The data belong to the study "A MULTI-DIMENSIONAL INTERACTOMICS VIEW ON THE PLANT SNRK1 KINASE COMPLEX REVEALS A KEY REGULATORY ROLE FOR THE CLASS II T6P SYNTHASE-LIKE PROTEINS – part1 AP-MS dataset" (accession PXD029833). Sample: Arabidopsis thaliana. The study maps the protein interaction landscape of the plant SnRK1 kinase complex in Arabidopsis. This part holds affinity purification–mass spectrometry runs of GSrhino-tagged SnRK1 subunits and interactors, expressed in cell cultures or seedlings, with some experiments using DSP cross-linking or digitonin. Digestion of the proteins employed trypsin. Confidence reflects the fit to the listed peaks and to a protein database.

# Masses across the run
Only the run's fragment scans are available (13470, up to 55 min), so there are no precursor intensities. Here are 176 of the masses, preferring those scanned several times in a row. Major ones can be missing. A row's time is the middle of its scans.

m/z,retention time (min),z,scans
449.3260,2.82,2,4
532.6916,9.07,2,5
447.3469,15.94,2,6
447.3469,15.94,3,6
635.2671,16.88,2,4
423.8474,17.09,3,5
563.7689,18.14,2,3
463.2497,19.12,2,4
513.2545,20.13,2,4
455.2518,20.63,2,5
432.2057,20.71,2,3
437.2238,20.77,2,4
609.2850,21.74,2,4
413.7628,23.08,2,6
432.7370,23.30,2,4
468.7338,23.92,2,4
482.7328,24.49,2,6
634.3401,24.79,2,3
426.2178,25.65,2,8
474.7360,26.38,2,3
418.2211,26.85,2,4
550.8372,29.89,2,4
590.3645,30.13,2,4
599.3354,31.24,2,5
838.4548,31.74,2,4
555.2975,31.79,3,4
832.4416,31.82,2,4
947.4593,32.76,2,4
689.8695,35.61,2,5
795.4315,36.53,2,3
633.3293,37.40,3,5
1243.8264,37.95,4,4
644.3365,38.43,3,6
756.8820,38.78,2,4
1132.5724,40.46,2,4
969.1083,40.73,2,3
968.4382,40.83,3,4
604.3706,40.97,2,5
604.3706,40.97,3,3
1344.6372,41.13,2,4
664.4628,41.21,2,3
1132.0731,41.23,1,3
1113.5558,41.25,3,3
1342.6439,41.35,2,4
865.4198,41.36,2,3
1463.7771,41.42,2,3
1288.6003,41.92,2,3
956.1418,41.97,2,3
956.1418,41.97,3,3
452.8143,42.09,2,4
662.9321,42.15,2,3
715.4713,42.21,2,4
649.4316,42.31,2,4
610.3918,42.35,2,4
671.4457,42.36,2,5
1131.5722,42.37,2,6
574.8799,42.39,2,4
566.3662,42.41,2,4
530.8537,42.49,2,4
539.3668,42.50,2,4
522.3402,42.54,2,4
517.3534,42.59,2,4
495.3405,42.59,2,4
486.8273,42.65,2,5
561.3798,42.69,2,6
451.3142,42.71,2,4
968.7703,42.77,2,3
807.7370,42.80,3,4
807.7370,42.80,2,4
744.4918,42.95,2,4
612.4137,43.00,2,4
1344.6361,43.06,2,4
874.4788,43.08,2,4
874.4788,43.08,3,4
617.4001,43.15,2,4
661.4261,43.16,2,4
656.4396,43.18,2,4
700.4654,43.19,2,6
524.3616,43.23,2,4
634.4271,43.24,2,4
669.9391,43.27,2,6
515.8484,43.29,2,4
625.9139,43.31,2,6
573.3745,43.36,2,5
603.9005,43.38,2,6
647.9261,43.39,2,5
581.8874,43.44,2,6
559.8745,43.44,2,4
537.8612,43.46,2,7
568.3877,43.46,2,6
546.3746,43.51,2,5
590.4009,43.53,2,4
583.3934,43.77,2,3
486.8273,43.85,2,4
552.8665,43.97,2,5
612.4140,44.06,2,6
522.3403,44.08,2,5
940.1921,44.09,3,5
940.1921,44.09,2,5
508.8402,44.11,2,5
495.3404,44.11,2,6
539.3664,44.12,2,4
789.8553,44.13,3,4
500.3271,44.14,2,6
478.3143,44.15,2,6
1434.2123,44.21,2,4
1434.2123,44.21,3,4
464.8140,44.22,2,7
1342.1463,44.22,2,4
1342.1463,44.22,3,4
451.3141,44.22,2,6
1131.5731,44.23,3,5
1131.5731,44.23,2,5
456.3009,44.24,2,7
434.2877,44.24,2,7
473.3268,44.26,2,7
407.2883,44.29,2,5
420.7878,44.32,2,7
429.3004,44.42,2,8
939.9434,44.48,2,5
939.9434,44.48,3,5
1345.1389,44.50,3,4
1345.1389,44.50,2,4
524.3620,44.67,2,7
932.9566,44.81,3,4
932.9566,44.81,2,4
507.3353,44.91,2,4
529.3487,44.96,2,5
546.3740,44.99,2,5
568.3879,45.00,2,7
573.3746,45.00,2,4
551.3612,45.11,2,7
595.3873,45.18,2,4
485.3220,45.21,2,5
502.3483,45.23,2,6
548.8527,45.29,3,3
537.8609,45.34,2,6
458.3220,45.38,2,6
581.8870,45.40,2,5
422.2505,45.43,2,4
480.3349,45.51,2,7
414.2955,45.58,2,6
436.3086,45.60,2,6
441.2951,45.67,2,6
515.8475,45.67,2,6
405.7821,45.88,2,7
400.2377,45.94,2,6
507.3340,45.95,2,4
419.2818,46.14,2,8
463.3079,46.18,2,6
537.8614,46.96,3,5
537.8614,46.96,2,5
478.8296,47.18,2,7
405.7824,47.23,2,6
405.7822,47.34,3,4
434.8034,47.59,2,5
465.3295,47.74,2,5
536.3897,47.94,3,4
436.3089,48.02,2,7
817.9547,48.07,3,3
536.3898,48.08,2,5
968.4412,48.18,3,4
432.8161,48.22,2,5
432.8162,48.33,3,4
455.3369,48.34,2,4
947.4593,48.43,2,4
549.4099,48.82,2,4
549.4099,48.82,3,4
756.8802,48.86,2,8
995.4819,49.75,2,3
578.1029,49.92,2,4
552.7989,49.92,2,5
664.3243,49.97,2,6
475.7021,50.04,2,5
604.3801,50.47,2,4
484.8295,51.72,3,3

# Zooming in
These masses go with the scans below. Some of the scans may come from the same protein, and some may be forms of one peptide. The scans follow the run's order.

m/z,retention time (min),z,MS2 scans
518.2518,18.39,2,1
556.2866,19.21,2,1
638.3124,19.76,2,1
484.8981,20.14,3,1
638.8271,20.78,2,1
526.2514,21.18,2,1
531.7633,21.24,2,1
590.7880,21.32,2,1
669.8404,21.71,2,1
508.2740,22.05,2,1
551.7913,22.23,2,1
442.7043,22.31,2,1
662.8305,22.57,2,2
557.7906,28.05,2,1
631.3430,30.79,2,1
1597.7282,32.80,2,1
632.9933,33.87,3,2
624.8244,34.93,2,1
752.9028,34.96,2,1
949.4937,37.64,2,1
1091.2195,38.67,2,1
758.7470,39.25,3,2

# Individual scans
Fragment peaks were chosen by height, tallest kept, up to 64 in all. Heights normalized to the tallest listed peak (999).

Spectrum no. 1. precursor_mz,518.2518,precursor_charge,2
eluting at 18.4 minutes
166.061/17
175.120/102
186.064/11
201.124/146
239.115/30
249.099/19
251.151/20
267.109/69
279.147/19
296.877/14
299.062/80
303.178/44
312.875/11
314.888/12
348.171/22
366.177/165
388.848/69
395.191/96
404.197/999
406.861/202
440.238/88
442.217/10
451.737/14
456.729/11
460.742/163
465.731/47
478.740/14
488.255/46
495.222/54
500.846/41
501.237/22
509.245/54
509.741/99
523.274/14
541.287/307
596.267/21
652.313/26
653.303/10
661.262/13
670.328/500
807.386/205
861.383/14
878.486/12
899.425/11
Peptide: DIHETHQR (secure)
Annotation: y1 at 175.120, a2 at 201.124, TH internal at 239.115, HE-18 internal at 249.099, IH internal at 251.151, HE internal at 267.109, y2 at 303.178, b3-18 at 348.171, b3 at 366.177, y6-18(2+) at 395.191, y6(2+) at 404.197, y3 at 440.238, y7-18(2+) at 451.737, y7(2+) at 460.742, b4 at 495.222, p-18(2+) at 509.245, p-17(2+) at 509.741, y4-18 at 523.274, y4 at 541.287, b5 at 596.267, y5-18 at 652.313, y5-17 at 653.303, y5 at 670.328, y6 at 807.386, b7 at 861.383

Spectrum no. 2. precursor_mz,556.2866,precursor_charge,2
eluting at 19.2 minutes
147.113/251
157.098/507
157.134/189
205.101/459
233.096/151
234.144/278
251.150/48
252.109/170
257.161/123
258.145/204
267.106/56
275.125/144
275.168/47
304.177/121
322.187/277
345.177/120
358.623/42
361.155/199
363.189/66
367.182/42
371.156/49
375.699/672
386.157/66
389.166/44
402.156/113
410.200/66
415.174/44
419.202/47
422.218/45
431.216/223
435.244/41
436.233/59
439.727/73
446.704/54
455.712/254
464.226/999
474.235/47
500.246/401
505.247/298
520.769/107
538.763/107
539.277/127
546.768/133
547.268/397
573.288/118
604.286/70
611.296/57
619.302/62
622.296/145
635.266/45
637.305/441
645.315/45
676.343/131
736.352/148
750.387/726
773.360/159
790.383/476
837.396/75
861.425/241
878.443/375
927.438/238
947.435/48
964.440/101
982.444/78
Peptide: ALHNHYTQK (secure)
Annotation: y1 at 147.113, a2 at 157.134, y2-18 at 257.161, y2-17 at 258.145, y2 at 275.168, b3-18 at 304.177, b3 at 322.187, HNH internal at 389.166, b7-18(2+) at 410.200, NHY internal at 415.174, b7(2+) at 419.202, b4 at 436.233, y7-17(2+) at 455.712, y7(2+) at 464.226, b8-18(2+) at 474.235, y8(2+) at 520.769, y4 at 539.277, b5 at 573.288, y5 at 676.343, b6 at 736.352, y6-17 at 773.360, y6 at 790.383, b7 at 837.396, y7 at 927.438, b8-18 at 947.435

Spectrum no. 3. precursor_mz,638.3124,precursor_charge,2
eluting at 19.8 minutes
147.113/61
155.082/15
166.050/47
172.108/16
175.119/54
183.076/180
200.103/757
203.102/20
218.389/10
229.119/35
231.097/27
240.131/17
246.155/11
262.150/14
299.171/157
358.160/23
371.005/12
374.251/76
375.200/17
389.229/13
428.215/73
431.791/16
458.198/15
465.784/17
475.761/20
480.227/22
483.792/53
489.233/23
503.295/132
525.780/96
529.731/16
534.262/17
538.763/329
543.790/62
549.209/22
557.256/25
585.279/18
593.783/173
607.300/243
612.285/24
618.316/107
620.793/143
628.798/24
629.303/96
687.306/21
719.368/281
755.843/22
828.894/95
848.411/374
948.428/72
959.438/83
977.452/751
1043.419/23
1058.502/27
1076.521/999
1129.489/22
Peptide: AQVEETDEARK (secure)
Annotation: y1 at 147.113, a2 at 172.108, b2-17 at 183.076, b2 at 200.103, ET-28 internal at 203.102, VE internal at 229.119, ET internal at 231.097, b3 at 299.171, VEE internal at 358.160, y3 at 374.251, b4 at 428.215, y8-18(2+) at 480.227, y8(2+) at 489.233, y4 at 503.295, y9(2+) at 538.763, b5 at 557.256, y10-18(2+) at 593.783, y5 at 618.316, p-18(2+) at 629.303, y6 at 719.368, y7 at 848.411, y8-18 at 959.438, y8 at 977.452, y9-18 at 1058.502, y9 at 1076.521

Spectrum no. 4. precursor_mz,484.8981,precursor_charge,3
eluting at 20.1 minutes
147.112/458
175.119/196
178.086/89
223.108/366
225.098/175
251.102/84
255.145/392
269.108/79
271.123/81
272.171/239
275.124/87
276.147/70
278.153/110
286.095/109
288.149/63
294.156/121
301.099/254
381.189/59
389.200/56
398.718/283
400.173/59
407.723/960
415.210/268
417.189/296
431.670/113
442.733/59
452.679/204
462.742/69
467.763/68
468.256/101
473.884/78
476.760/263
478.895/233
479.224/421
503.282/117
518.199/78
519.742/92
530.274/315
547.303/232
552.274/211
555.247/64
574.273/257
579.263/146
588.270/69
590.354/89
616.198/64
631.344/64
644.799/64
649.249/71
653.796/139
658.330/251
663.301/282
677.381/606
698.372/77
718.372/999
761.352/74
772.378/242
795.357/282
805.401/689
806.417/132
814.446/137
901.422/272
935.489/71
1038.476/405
Peptide: MRELQNEHHMK (secure)
Annotation: y1 at 147.112, b2-17 at 271.123, y2 at 278.153, b2 at 288.149, a3 at 389.200, y3 at 415.210, b3 at 417.189, p-18(3+) at 478.895, p-17(3+) at 479.224, b8(2+) at 519.742, b4 at 530.274, y4 at 552.274, y9-18(2+) at 574.273, b9-18(2+) at 579.263, b9(2+) at 588.270, b10(2+) at 653.796, b5 at 658.330, y5-18 at 663.301, b6 at 772.378, y6 at 795.357, b7 at 901.422, b8 at 1038.476

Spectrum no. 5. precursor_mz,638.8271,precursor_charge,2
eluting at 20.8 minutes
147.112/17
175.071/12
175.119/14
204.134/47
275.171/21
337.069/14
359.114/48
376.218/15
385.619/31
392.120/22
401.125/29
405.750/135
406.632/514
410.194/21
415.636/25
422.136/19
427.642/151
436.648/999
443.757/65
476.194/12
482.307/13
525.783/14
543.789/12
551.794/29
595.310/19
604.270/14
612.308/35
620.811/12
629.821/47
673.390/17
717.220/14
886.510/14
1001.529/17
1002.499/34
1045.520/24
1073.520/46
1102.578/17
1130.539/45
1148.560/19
Peptide: SSTDGRPLSTAGK (secure)
Annotation: y1 at 147.112, b2 at 175.071, y2 at 204.134, y3 at 275.171, y4 at 376.218, y9(2+) at 443.757, y11(2+) at 551.794, y12(2+) at 595.310, b6 at 604.270, p-18(2+) at 629.821, y7 at 673.390, y9 at 886.510, y10 at 1001.529, a11 at 1045.520, b11 at 1073.520, y11 at 1102.578, b12 at 1130.539

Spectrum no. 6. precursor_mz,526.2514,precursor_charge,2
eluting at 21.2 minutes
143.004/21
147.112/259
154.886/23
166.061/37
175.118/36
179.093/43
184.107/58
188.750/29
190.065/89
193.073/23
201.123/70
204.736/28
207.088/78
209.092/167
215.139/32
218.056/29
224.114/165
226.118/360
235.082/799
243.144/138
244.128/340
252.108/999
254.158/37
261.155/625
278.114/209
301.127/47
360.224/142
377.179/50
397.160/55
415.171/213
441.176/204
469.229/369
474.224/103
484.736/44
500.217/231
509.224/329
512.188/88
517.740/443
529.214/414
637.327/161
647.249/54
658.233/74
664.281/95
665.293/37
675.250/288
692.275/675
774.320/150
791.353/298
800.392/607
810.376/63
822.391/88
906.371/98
Peptide: NHYNYVNK (secure)
Annotation: y1 at 147.112, a2 at 224.114, b2-17 at 235.082, y2-18 at 243.144, y2-17 at 244.128, b2 at 252.108, y2 at 261.155, YN internal at 278.114, HY internal at 301.127, y3 at 360.224, NYV internal at 377.179, b3-18 at 397.160, b3 at 415.171, YNY internal at 441.176, y7(2+) at 469.229, b4-17 at 512.188, p-17(2+) at 517.740, b4 at 529.214, y5 at 637.327, a5 at 664.281, b5-17 at 675.250, b5 at 692.275, b6-17 at 774.320, y6 at 800.392

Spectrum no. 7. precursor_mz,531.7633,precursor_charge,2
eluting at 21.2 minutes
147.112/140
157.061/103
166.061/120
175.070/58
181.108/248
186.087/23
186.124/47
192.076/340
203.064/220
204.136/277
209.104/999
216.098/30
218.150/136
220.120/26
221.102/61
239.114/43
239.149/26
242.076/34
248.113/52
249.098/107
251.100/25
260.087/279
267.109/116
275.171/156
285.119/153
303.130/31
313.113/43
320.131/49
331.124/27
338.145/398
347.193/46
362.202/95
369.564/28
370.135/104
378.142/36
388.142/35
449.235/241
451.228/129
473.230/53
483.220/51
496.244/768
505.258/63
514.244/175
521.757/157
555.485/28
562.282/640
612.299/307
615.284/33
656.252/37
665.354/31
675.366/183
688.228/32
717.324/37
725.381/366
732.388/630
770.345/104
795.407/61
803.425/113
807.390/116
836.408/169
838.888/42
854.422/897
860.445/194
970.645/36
Peptide: AHELYSSAGK (secure)
Annotation: y1 at 147.112, SS-18 internal at 157.061, SS internal at 175.070, a2 at 181.108, y2-18 at 186.124, y2 at 204.136, b2 at 209.104, SAG internal at 216.098, HE-28 internal at 239.114, HE-18 internal at 249.098, YS internal at 251.100, HE internal at 267.109, y3 at 275.171, SSAG internal at 303.130, b3-18 at 320.131, b3 at 338.145, y4 at 362.202, y5 at 449.235, b4 at 451.228, y9(2+) at 496.244, y6 at 612.299, y7 at 725.381, b7-18 at 770.345, y8-18 at 836.408, y8 at 854.422

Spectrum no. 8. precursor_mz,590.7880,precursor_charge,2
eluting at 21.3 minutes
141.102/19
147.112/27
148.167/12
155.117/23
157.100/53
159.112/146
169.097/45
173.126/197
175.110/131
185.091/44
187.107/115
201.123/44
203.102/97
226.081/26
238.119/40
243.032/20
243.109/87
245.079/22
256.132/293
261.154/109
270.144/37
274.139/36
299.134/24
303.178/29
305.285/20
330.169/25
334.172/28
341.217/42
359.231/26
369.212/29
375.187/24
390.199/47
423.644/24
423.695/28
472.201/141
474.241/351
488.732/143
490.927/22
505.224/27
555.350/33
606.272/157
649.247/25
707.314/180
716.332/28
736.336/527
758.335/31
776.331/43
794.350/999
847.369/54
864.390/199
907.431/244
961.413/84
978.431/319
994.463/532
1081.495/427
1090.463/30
Peptide: VSSISTTDENK (secure)
Annotation: y1 at 147.112, a2 at 159.112, b2-18 at 169.097, SI-28 internal at 173.126, TT-18 internal at 185.091, b2 at 187.107, SI internal at 201.123, TT internal at 203.102, b3-18 at 256.132, y2 at 261.154, b3 at 274.139, b4-18 at 369.212, SSIS internal at 375.187, y3 at 390.199, y9-18(2+) at 488.732, y4 at 505.224, y5 at 606.272, y6 at 707.314, y7-18 at 776.331, y7 at 794.350, y8 at 907.431, y9 at 994.463, y10 at 1081.495

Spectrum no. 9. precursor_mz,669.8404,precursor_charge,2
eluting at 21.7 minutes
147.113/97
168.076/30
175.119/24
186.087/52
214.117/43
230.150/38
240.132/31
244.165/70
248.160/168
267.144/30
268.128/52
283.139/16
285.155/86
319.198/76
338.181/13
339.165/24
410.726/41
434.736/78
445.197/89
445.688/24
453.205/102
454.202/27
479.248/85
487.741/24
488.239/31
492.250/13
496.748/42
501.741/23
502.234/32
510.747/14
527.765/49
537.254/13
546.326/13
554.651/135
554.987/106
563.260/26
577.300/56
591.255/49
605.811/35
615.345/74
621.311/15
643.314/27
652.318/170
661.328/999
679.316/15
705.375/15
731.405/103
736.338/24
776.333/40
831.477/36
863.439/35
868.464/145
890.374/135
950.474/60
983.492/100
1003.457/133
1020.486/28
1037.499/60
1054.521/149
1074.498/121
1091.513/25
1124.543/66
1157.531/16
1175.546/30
Peptide: QGVADHANNLATK (secure)
Annotation: y1 at 147.113, b2-18 at 168.076, b2 at 186.087, y2-18 at 230.150, y2 at 248.160, b3-18 at 267.144, b3-17 at 268.128, b3 at 285.155, y3 at 319.198, b4-18 at 338.181, b4-17 at 339.165, y8(2+) at 434.736, b9-18(2+) at 445.197, b9-17(2+) at 445.688, b5-18 at 453.205, b9(2+) at 454.202, y9(2+) at 492.250, b10-18(2+) at 501.741, b10-17(2+) at 502.234, b10(2+) at 510.747, y10(2+) at 527.765, b11-18(2+) at 537.254, y5 at 546.326, y11(2+) at 577.300, b6-17 at 591.255, y12(2+) at 605.811, p-17(2+) at 661.328, b7 at 679.316, y7 at 731.405, b8-17 at 776.333, y8 at 868.464, b9-17 at 890.374, y9 at 983.492, b10-17 at 1003.457, b10 at 1020.486, y10-17 at 1037.499, y10 at 1054.521, b11-17 at 1074.498, b11 at 1091.513, b12-17 at 1175.546

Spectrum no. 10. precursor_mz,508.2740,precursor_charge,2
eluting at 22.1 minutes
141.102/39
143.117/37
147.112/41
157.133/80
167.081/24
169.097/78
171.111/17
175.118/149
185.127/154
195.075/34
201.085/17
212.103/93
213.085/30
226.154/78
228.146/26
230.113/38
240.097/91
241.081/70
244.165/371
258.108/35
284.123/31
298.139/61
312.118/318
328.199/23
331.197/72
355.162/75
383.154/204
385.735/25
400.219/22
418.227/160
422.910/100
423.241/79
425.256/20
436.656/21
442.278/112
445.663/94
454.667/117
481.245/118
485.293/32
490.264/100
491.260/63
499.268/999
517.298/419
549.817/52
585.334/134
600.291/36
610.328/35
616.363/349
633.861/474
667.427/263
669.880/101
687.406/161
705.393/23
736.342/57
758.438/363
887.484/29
Peptide: QEAAVVSSPK (secure)
Annotation: AV-28 internal at 143.117, y1 at 147.112, AV internal at 171.111, EA internal at 201.085, y2-18 at 226.154, a2 at 230.113, b2-18 at 240.097, b2-17 at 241.081, y2 at 244.165, b2 at 258.108, b3-17 at 312.118, y3 at 331.197, b4-17 at 383.154, y4-18 at 400.219, y4 at 418.227, b5-18 at 481.245, p-18(2+) at 499.268, y5 at 517.298, y6 at 616.363, y7 at 687.406, y8 at 758.438, y9 at 887.484

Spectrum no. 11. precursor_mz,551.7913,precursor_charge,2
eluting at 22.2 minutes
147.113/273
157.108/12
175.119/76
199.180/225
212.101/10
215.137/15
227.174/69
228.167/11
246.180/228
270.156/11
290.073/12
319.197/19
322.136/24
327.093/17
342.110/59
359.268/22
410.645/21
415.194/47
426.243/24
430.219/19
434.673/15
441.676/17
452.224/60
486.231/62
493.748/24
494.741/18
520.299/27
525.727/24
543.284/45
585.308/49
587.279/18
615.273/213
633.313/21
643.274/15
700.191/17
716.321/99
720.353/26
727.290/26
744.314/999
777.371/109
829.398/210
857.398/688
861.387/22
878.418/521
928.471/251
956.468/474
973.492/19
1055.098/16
Peptide: REEAEEIVK (secure)
Annotation: y1 at 147.113, y2 at 246.180, y3 at 359.268, b3 at 415.194, b4 at 486.231, a5 at 587.279, b5 at 615.273, a6 at 716.321, b6-17 at 727.290, b6 at 744.314, b7 at 857.398, y8-18 at 928.471, b8 at 956.468

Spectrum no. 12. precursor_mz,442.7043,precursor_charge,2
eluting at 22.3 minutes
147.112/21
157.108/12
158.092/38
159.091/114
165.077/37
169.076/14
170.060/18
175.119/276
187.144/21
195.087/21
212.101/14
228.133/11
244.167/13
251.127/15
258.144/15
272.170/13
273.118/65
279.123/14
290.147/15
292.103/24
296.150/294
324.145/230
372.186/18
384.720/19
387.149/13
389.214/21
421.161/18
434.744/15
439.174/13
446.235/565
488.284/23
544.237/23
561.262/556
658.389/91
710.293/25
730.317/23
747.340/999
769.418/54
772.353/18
Peptide: HWDGVDR (secure)
Annotation: y1-18 at 157.108, y1-17 at 158.092, imm. W at 159.091, y1 at 175.119, y2-17 at 273.118, y2 at 290.147, a2 at 296.150, b2 at 324.145, y3-17 at 372.186, DGVD internal at 387.149, y3 at 389.214, b3-18 at 421.161, b3 at 439.174, y4 at 446.235, y5-17 at 544.237, y5 at 561.262, b6 at 710.293, y6-17 at 730.317, y6 at 747.340

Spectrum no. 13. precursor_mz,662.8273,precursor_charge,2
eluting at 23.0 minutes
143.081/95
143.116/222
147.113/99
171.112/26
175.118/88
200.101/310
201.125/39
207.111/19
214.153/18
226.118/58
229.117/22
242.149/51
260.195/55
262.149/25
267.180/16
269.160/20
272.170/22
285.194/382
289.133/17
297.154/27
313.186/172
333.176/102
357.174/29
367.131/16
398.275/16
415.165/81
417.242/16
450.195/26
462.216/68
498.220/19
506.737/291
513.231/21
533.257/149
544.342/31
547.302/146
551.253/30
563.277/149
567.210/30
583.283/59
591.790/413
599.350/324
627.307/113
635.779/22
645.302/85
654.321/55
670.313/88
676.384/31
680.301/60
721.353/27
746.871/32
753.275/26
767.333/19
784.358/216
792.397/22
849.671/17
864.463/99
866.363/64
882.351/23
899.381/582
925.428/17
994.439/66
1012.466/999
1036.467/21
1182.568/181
Peptide: AAGILDNHAEGEK (secure)
Annotation: b2 at 143.081, GI-28 internal at 143.116, y1 at 147.113, GI internal at 171.112, b3 at 200.101, LD internal at 229.117, AGI internal at 242.149, a4 at 285.194, b4 at 313.186, y3 at 333.176, y8(2+) at 450.195, y4 at 462.216, y9-17(2+) at 498.220, y9(2+) at 506.737, y5 at 533.257, y10(2+) at 563.277, y11(2+) at 591.790, y12(2+) at 627.307, y6 at 670.313, y7-17 at 767.333, y7 at 784.358, b8 at 792.397, y8-17 at 882.351, y8 at 899.381, y9 at 1012.466, y11 at 1182.568

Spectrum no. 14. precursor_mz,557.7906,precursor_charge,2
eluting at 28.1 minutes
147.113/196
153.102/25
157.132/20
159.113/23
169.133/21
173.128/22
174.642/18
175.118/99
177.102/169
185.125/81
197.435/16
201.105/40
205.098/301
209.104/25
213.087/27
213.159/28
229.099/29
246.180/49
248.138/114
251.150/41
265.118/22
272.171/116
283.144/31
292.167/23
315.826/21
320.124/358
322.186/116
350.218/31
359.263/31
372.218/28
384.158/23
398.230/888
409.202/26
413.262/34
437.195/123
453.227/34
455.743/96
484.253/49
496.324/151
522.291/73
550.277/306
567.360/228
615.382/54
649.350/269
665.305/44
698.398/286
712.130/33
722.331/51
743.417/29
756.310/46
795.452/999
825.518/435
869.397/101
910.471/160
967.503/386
Peptide: FGDPMAHLVK (secure)
Annotation: y1 at 147.113, a2 at 177.102, PM-28 internal at 201.105, b2 at 205.098, AH internal at 209.104, DP internal at 213.087, LV internal at 213.159, PM internal at 229.099, y2 at 246.180, HL internal at 251.150, b3 at 320.124, AHL internal at 322.186, HLV internal at 350.218, y3 at 359.263, y7(2+) at 398.230, PMAH internal at 437.195, MAHL internal at 453.227, y8(2+) at 455.743, y9(2+) at 484.253, y4 at 496.324, PMAHL internal at 550.277, y5 at 567.360, PMAHLV internal at 649.350, y6 at 698.398, b7 at 756.310, y7 at 795.452, b8 at 869.397, y8 at 910.471, y9 at 967.503

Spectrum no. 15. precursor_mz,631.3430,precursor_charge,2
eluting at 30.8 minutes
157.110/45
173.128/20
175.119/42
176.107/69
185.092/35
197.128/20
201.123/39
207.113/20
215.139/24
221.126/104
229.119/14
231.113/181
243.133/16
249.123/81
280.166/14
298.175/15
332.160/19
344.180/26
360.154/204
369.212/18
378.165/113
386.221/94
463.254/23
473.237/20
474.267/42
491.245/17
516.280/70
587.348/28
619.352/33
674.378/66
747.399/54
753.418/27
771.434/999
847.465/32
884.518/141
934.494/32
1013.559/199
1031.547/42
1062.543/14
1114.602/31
Peptide: FTELPSIAVER (secure)
Annotation: SI-28 internal at 173.128, y1 at 175.119, PS internal at 185.092, SI internal at 201.123, EL-28 internal at 215.139, a2 at 221.126, VE internal at 229.119, b2-18 at 231.113, EL internal at 243.133, b2 at 249.123, LPS-18 internal at 280.166, LPS internal at 298.175, TEL internal at 344.180, b3-18 at 360.154, PSIA internal at 369.212, b3 at 378.165, y7(2+) at 386.221, a4 at 463.254, b4-18 at 473.237, y4 at 474.267, b4 at 491.245, y5 at 587.348, y6 at 674.378, y7-18 at 753.418, y7 at 771.434, y8 at 884.518, y9 at 1013.559, y10 at 1114.602

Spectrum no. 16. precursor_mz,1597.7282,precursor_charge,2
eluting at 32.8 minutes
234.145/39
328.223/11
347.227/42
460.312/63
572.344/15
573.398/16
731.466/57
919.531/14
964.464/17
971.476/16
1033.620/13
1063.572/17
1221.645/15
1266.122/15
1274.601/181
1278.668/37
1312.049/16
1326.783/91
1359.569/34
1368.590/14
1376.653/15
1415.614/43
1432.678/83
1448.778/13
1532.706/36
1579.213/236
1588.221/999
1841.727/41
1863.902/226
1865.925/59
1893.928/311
Peptide: unidentified

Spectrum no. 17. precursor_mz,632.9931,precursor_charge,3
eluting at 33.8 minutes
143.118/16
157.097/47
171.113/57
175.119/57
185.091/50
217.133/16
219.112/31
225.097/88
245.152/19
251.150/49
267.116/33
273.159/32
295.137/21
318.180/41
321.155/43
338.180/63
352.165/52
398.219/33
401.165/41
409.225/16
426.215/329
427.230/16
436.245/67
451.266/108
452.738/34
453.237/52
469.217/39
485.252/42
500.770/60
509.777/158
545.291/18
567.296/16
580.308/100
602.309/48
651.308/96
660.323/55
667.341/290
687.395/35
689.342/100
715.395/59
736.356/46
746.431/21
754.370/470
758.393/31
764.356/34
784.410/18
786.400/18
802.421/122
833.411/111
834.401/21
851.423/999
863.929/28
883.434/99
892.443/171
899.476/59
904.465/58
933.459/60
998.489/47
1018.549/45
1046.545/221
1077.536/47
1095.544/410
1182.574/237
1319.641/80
Peptide: LGFFLHSPFPSSEIYR (secure)
Annotation: a2 at 143.118, SP-28 internal at 157.097, b2 at 171.113, y1 at 175.119, SP internal at 185.091, HS internal at 225.097, LH internal at 251.150, b3 at 318.180, y2-17 at 321.155, y2 at 338.180, GFF internal at 352.165, FLH internal at 398.219, PSSE internal at 401.165, y7(2+) at 426.215, y3 at 451.266, HSPF internal at 469.217, FLHS internal at 485.252, y4 at 580.308, y11-18(2+) at 651.308, y11(2+) at 660.323, y5 at 667.341, a6 at 687.395, b6 at 715.395, y6-18 at 736.356, y6 at 754.370, b7-18 at 784.410, b7 at 802.421, y7-18 at 833.411, y7-17 at 834.401, y7 at 851.423, y14(2+) at 863.929, y15-18(2+) at 883.434, y15(2+) at 892.443, b8 at 899.476, y8 at 998.489, a9 at 1018.549, b9 at 1046.545, y9-18 at 1077.536, y9 at 1095.544, y10 at 1182.574, y11 at 1319.641

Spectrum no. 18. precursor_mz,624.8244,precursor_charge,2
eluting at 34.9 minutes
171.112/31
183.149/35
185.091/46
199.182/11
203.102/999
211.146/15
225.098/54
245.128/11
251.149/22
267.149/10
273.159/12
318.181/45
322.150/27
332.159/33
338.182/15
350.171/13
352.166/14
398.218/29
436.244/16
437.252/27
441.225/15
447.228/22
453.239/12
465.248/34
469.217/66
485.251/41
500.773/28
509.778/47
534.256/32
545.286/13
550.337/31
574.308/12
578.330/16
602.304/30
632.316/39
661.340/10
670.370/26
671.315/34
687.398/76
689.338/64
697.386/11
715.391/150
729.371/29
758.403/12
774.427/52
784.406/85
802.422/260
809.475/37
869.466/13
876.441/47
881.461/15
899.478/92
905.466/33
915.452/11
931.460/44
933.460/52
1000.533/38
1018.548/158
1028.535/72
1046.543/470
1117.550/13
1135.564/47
Relative to scan 17, the neutral mass is about 648.32 Da lighter. Recurring here: that scan's b2, b3, b6, b7, b8 and b9. Shifted by that mass: that scan's y7 to 203.102 (y2 here), y8 to 350.171 (y3 here), y9 to 447.228 (y4 here), y10 to 534.256 (y5 here), y11 to 671.315 (y6 here).
Peptide: LGFFLHSPFPS (secure)
Annotation: b2 at 171.112, y2-18 at 185.091, y2 at 203.102, HS internal at 225.098, PF internal at 245.128, LH internal at 251.149, b3 at 318.181, HSP internal at 322.150, y3-18 at 332.159, LHS internal at 338.182, y3 at 350.171, GFF internal at 352.166, FLH internal at 398.218, a4 at 437.252, y4 at 447.228, b4 at 465.248, HSPF internal at 469.217, FLHS internal at 485.251, y5 at 534.256, FFLH internal at 545.286, a5 at 550.337, b5 at 578.330, y6 at 671.315, a6 at 687.398, b6-18 at 697.386, b6 at 715.391, a7 at 774.427, y7 at 784.406, b7 at 802.422, b8-18 at 881.461, b8 at 899.478, y8 at 931.460, a9 at 1018.548, b9-18 at 1028.535, b9 at 1046.543, y10-18 at 1117.550, y10 at 1135.564

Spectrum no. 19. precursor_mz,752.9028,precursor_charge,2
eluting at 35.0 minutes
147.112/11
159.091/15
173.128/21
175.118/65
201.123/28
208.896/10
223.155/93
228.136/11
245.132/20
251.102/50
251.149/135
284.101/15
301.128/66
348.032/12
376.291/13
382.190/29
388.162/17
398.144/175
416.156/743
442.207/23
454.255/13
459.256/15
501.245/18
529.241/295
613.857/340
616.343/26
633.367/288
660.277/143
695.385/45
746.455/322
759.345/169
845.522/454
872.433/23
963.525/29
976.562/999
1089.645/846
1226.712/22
Peptide: DYHLMVLPTFLR (secure)
Annotation: y1 at 175.118, HL-28 internal at 223.155, LM internal at 245.132, a2 at 251.102, HL internal at 251.149, YH internal at 301.128, HLM internal at 382.190, a3 at 388.162, b3-18 at 398.144, b3 at 416.156, LPTF internal at 459.256, a4 at 501.245, b4 at 529.241, y10(2+) at 613.857, y5-17 at 616.343, y5 at 633.367, b5 at 660.277, y11(2+) at 695.385, y6 at 746.455, b6 at 759.345, y7 at 845.522, b7 at 872.433, y8 at 976.562, y9 at 1089.645, y10 at 1226.712

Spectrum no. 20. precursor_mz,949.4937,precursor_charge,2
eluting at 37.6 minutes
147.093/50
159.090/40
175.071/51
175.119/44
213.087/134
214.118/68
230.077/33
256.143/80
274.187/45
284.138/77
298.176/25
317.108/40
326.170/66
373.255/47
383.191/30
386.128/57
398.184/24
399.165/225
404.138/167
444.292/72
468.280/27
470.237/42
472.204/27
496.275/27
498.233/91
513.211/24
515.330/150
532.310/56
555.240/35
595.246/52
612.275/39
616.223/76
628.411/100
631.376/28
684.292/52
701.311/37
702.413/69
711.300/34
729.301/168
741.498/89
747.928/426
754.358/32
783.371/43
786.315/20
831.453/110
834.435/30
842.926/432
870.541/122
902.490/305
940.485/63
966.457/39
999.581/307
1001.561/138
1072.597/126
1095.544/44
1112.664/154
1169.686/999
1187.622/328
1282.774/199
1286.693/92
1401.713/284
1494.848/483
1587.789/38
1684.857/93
Peptide: SSGGDPDIGLEELLAAVVR (secure)
Annotation: b2 at 175.071, y1 at 175.119, DP internal at 213.087, GGD internal at 230.077, y2 at 274.187, SGGD internal at 317.108, PDI internal at 326.170, y3 at 373.255, PDIG internal at 383.191, b5-18 at 386.128, b5 at 404.138, y4 at 444.292, PDIGL internal at 496.275, y5 at 515.330, b7 at 616.223, y6 at 628.411, a8 at 701.311, b8-18 at 711.300, b8 at 729.301, y7 at 741.498, y14(2+) at 747.928, b9 at 786.315, y8 at 870.541, p-18(2+) at 940.485, y9 at 999.581, y10 at 1112.664, y11 at 1169.686, y12 at 1282.774, y14 at 1494.848
Apparently also in the isolation window: VNPWDVDAVAEAVNSALK/2 at m/z 949.49, with b2 at 214.118, y5 at 532.310, b5 at 612.275, y6 at 631.376, y7 at 702.413, y8 at 831.453, y9 at 902.490, y10 at 1001.561, y11 at 1072.597, y12 at 1187.622, y13 at 1286.693, y14 at 1401.713, y15 at 1587.789, y16 at 1684.857

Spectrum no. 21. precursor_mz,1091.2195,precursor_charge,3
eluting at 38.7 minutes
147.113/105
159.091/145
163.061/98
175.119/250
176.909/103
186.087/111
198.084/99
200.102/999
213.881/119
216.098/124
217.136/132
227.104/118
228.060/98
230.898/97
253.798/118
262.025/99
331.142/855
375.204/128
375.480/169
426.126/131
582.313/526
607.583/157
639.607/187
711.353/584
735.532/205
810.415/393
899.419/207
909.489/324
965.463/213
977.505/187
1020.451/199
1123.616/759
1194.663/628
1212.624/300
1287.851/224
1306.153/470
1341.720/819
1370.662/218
Peptide: AQMIESGEGIDWGLGEALAFATLVVEGNHVR picked at isotope +2 (probable)
Annotation: imm. W at 159.091, y1 at 175.119, b2 at 200.102, b3 at 331.142, y5 at 582.313, y6 at 711.353, y7 at 810.415, y8 at 909.489, y10 at 1123.616, y11 at 1194.663, y23(2+) at 1212.624, y12 at 1341.720

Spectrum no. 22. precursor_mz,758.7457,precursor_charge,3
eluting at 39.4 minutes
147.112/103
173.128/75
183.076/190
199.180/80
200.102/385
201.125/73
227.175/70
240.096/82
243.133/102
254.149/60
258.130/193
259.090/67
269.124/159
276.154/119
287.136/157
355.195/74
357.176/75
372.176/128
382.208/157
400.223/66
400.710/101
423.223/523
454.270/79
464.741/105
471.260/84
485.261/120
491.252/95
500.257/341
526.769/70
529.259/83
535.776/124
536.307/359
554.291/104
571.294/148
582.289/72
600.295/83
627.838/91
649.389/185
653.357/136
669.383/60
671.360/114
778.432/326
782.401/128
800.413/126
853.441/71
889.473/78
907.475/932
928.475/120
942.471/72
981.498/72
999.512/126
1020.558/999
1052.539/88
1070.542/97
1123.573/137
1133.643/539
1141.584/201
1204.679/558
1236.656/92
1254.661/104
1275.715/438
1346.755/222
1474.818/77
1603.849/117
Peptide: AQSIATVEQAAALIEELLFEK (secure)
Annotation: y1 at 147.112, b2-17 at 183.076, LI-28 internal at 199.180, b2 at 200.102, LI internal at 227.175, IE internal at 243.133, EE internal at 259.090, b3-18 at 269.124, y2 at 276.154, b3 at 287.136, VEQ internal at 357.176, IEE internal at 372.176, b4-18 at 382.208, b4 at 400.223, y3 at 423.223, b5 at 471.260, LIEE internal at 485.261, y4 at 536.307, b6-18 at 554.291, y5 at 649.389, b7-18 at 653.357, y6 at 778.432, b8-18 at 782.401, b8 at 800.413, y7-18 at 889.473, y7 at 907.475, b9 at 928.475, b10-18 at 981.498, b10 at 999.512, y8 at 1020.558, b11-18 at 1052.539, b11 at 1070.542, b12-18 at 1123.573, y9 at 1133.643, b12 at 1141.584, y10 at 1204.679, b13-18 at 1236.656, b13 at 1254.661, y11 at 1275.715, y12 at 1346.755, y13 at 1474.818, y14 at 1603.849

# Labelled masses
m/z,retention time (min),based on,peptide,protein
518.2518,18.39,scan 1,DIHETHQR,CIP1
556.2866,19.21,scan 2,ALHNHYTQK,-
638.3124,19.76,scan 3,AQVEETDEARK,AGD9
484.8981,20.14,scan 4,MRELQNEHHMK,LPD1 (or a close relative)
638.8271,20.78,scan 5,SSTDGRPLSTAGK,RDM16
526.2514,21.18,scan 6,NHYNYVNK,hypothetical protein (A0A7G2EVC9)
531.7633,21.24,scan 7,AHELYSSAGK,hypothetical protein (A0A7G2EVC9)
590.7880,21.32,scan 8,VSSISTTDENK,RDM16
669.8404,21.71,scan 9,QGVADHANNLATK,LPD1
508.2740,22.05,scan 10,QEAAVVSSPK,AGD9
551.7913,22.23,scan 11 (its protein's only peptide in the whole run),REEAEEIVK,At1g55890 (rests on one peptide)
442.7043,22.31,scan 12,HWDGVDR,BUD13
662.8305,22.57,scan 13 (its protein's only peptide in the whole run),AAGILDNHAEGEK,B12D protein (A0A178V7L9) (rests on one peptide)
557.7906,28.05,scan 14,FGDPMAHLVK,BUD13
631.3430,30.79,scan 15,FTELPSIAVER,RH53
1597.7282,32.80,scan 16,unassigned,-
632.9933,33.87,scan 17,LGFFLHSPFPSSEIYR,TPS5 (or a close relative)
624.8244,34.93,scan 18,LGFFLHSPFPS,TPS5 (or a close relative)
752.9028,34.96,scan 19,DYHLMVLPTFLR,TPS5 (or a close relative)
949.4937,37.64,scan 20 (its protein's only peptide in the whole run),SSGGDPDIGLEELLAAVVR,DMT1 (rests on one peptide)
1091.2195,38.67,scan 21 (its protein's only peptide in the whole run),AQMIESGEGIDWGLGEALAFATLVVEGNHVR picked at isotope +2,"2-oxoglutarate dehydrogenase, mitochondrial (A0A7G2FPY4) (rests on one peptide)"
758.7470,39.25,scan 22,AQSIATVEQAAALIEELLFEK,ACP2

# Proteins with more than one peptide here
- Scans 3 and 10: 2 peptides of Probable ADP-ribosylation factor GTPase-activating protein AGD9 (AGD9, Q9FIQ0). These scans cover residues 162-171 and 290-300 of its 402 residues.
- Scans 4 and 9: 2 peptides of Dihydrolipoyl dehydrogenase 1, chloroplastic (LPD1, A8MS68). These scans cover residues 142-152 and 166-178 of its 623 residues. 1 of the peptides could also come from a close relative.
- Scans 5 and 8: 2 peptides of Protein RDM16 (RDM16, Q9C7E7). These scans cover residues 183-193 and 206-218 of its 786 residues.
- Scans 6 and 7: 2 peptides of hypothetical protein (AT9943_LOCUS12798, A0A7G2EVC9). These scans cover residues 84-91 and 120-129 of its 224 residues.
- Scans 12 and 14: 2 peptides of At1g31870 (BUD13, Q9C6S8). These scans cover residues 464-473 and 525-531 of its 561 residues.
- Scans 17, 18 and 19: 3 peptides of Alpha,alpha-trehalose-phosphate synthase [UDP-forming] 5 (TPS5, O23617). These scans cover residues 206-217 and 225-240 of its 862 residues. Each could also come from a close relative.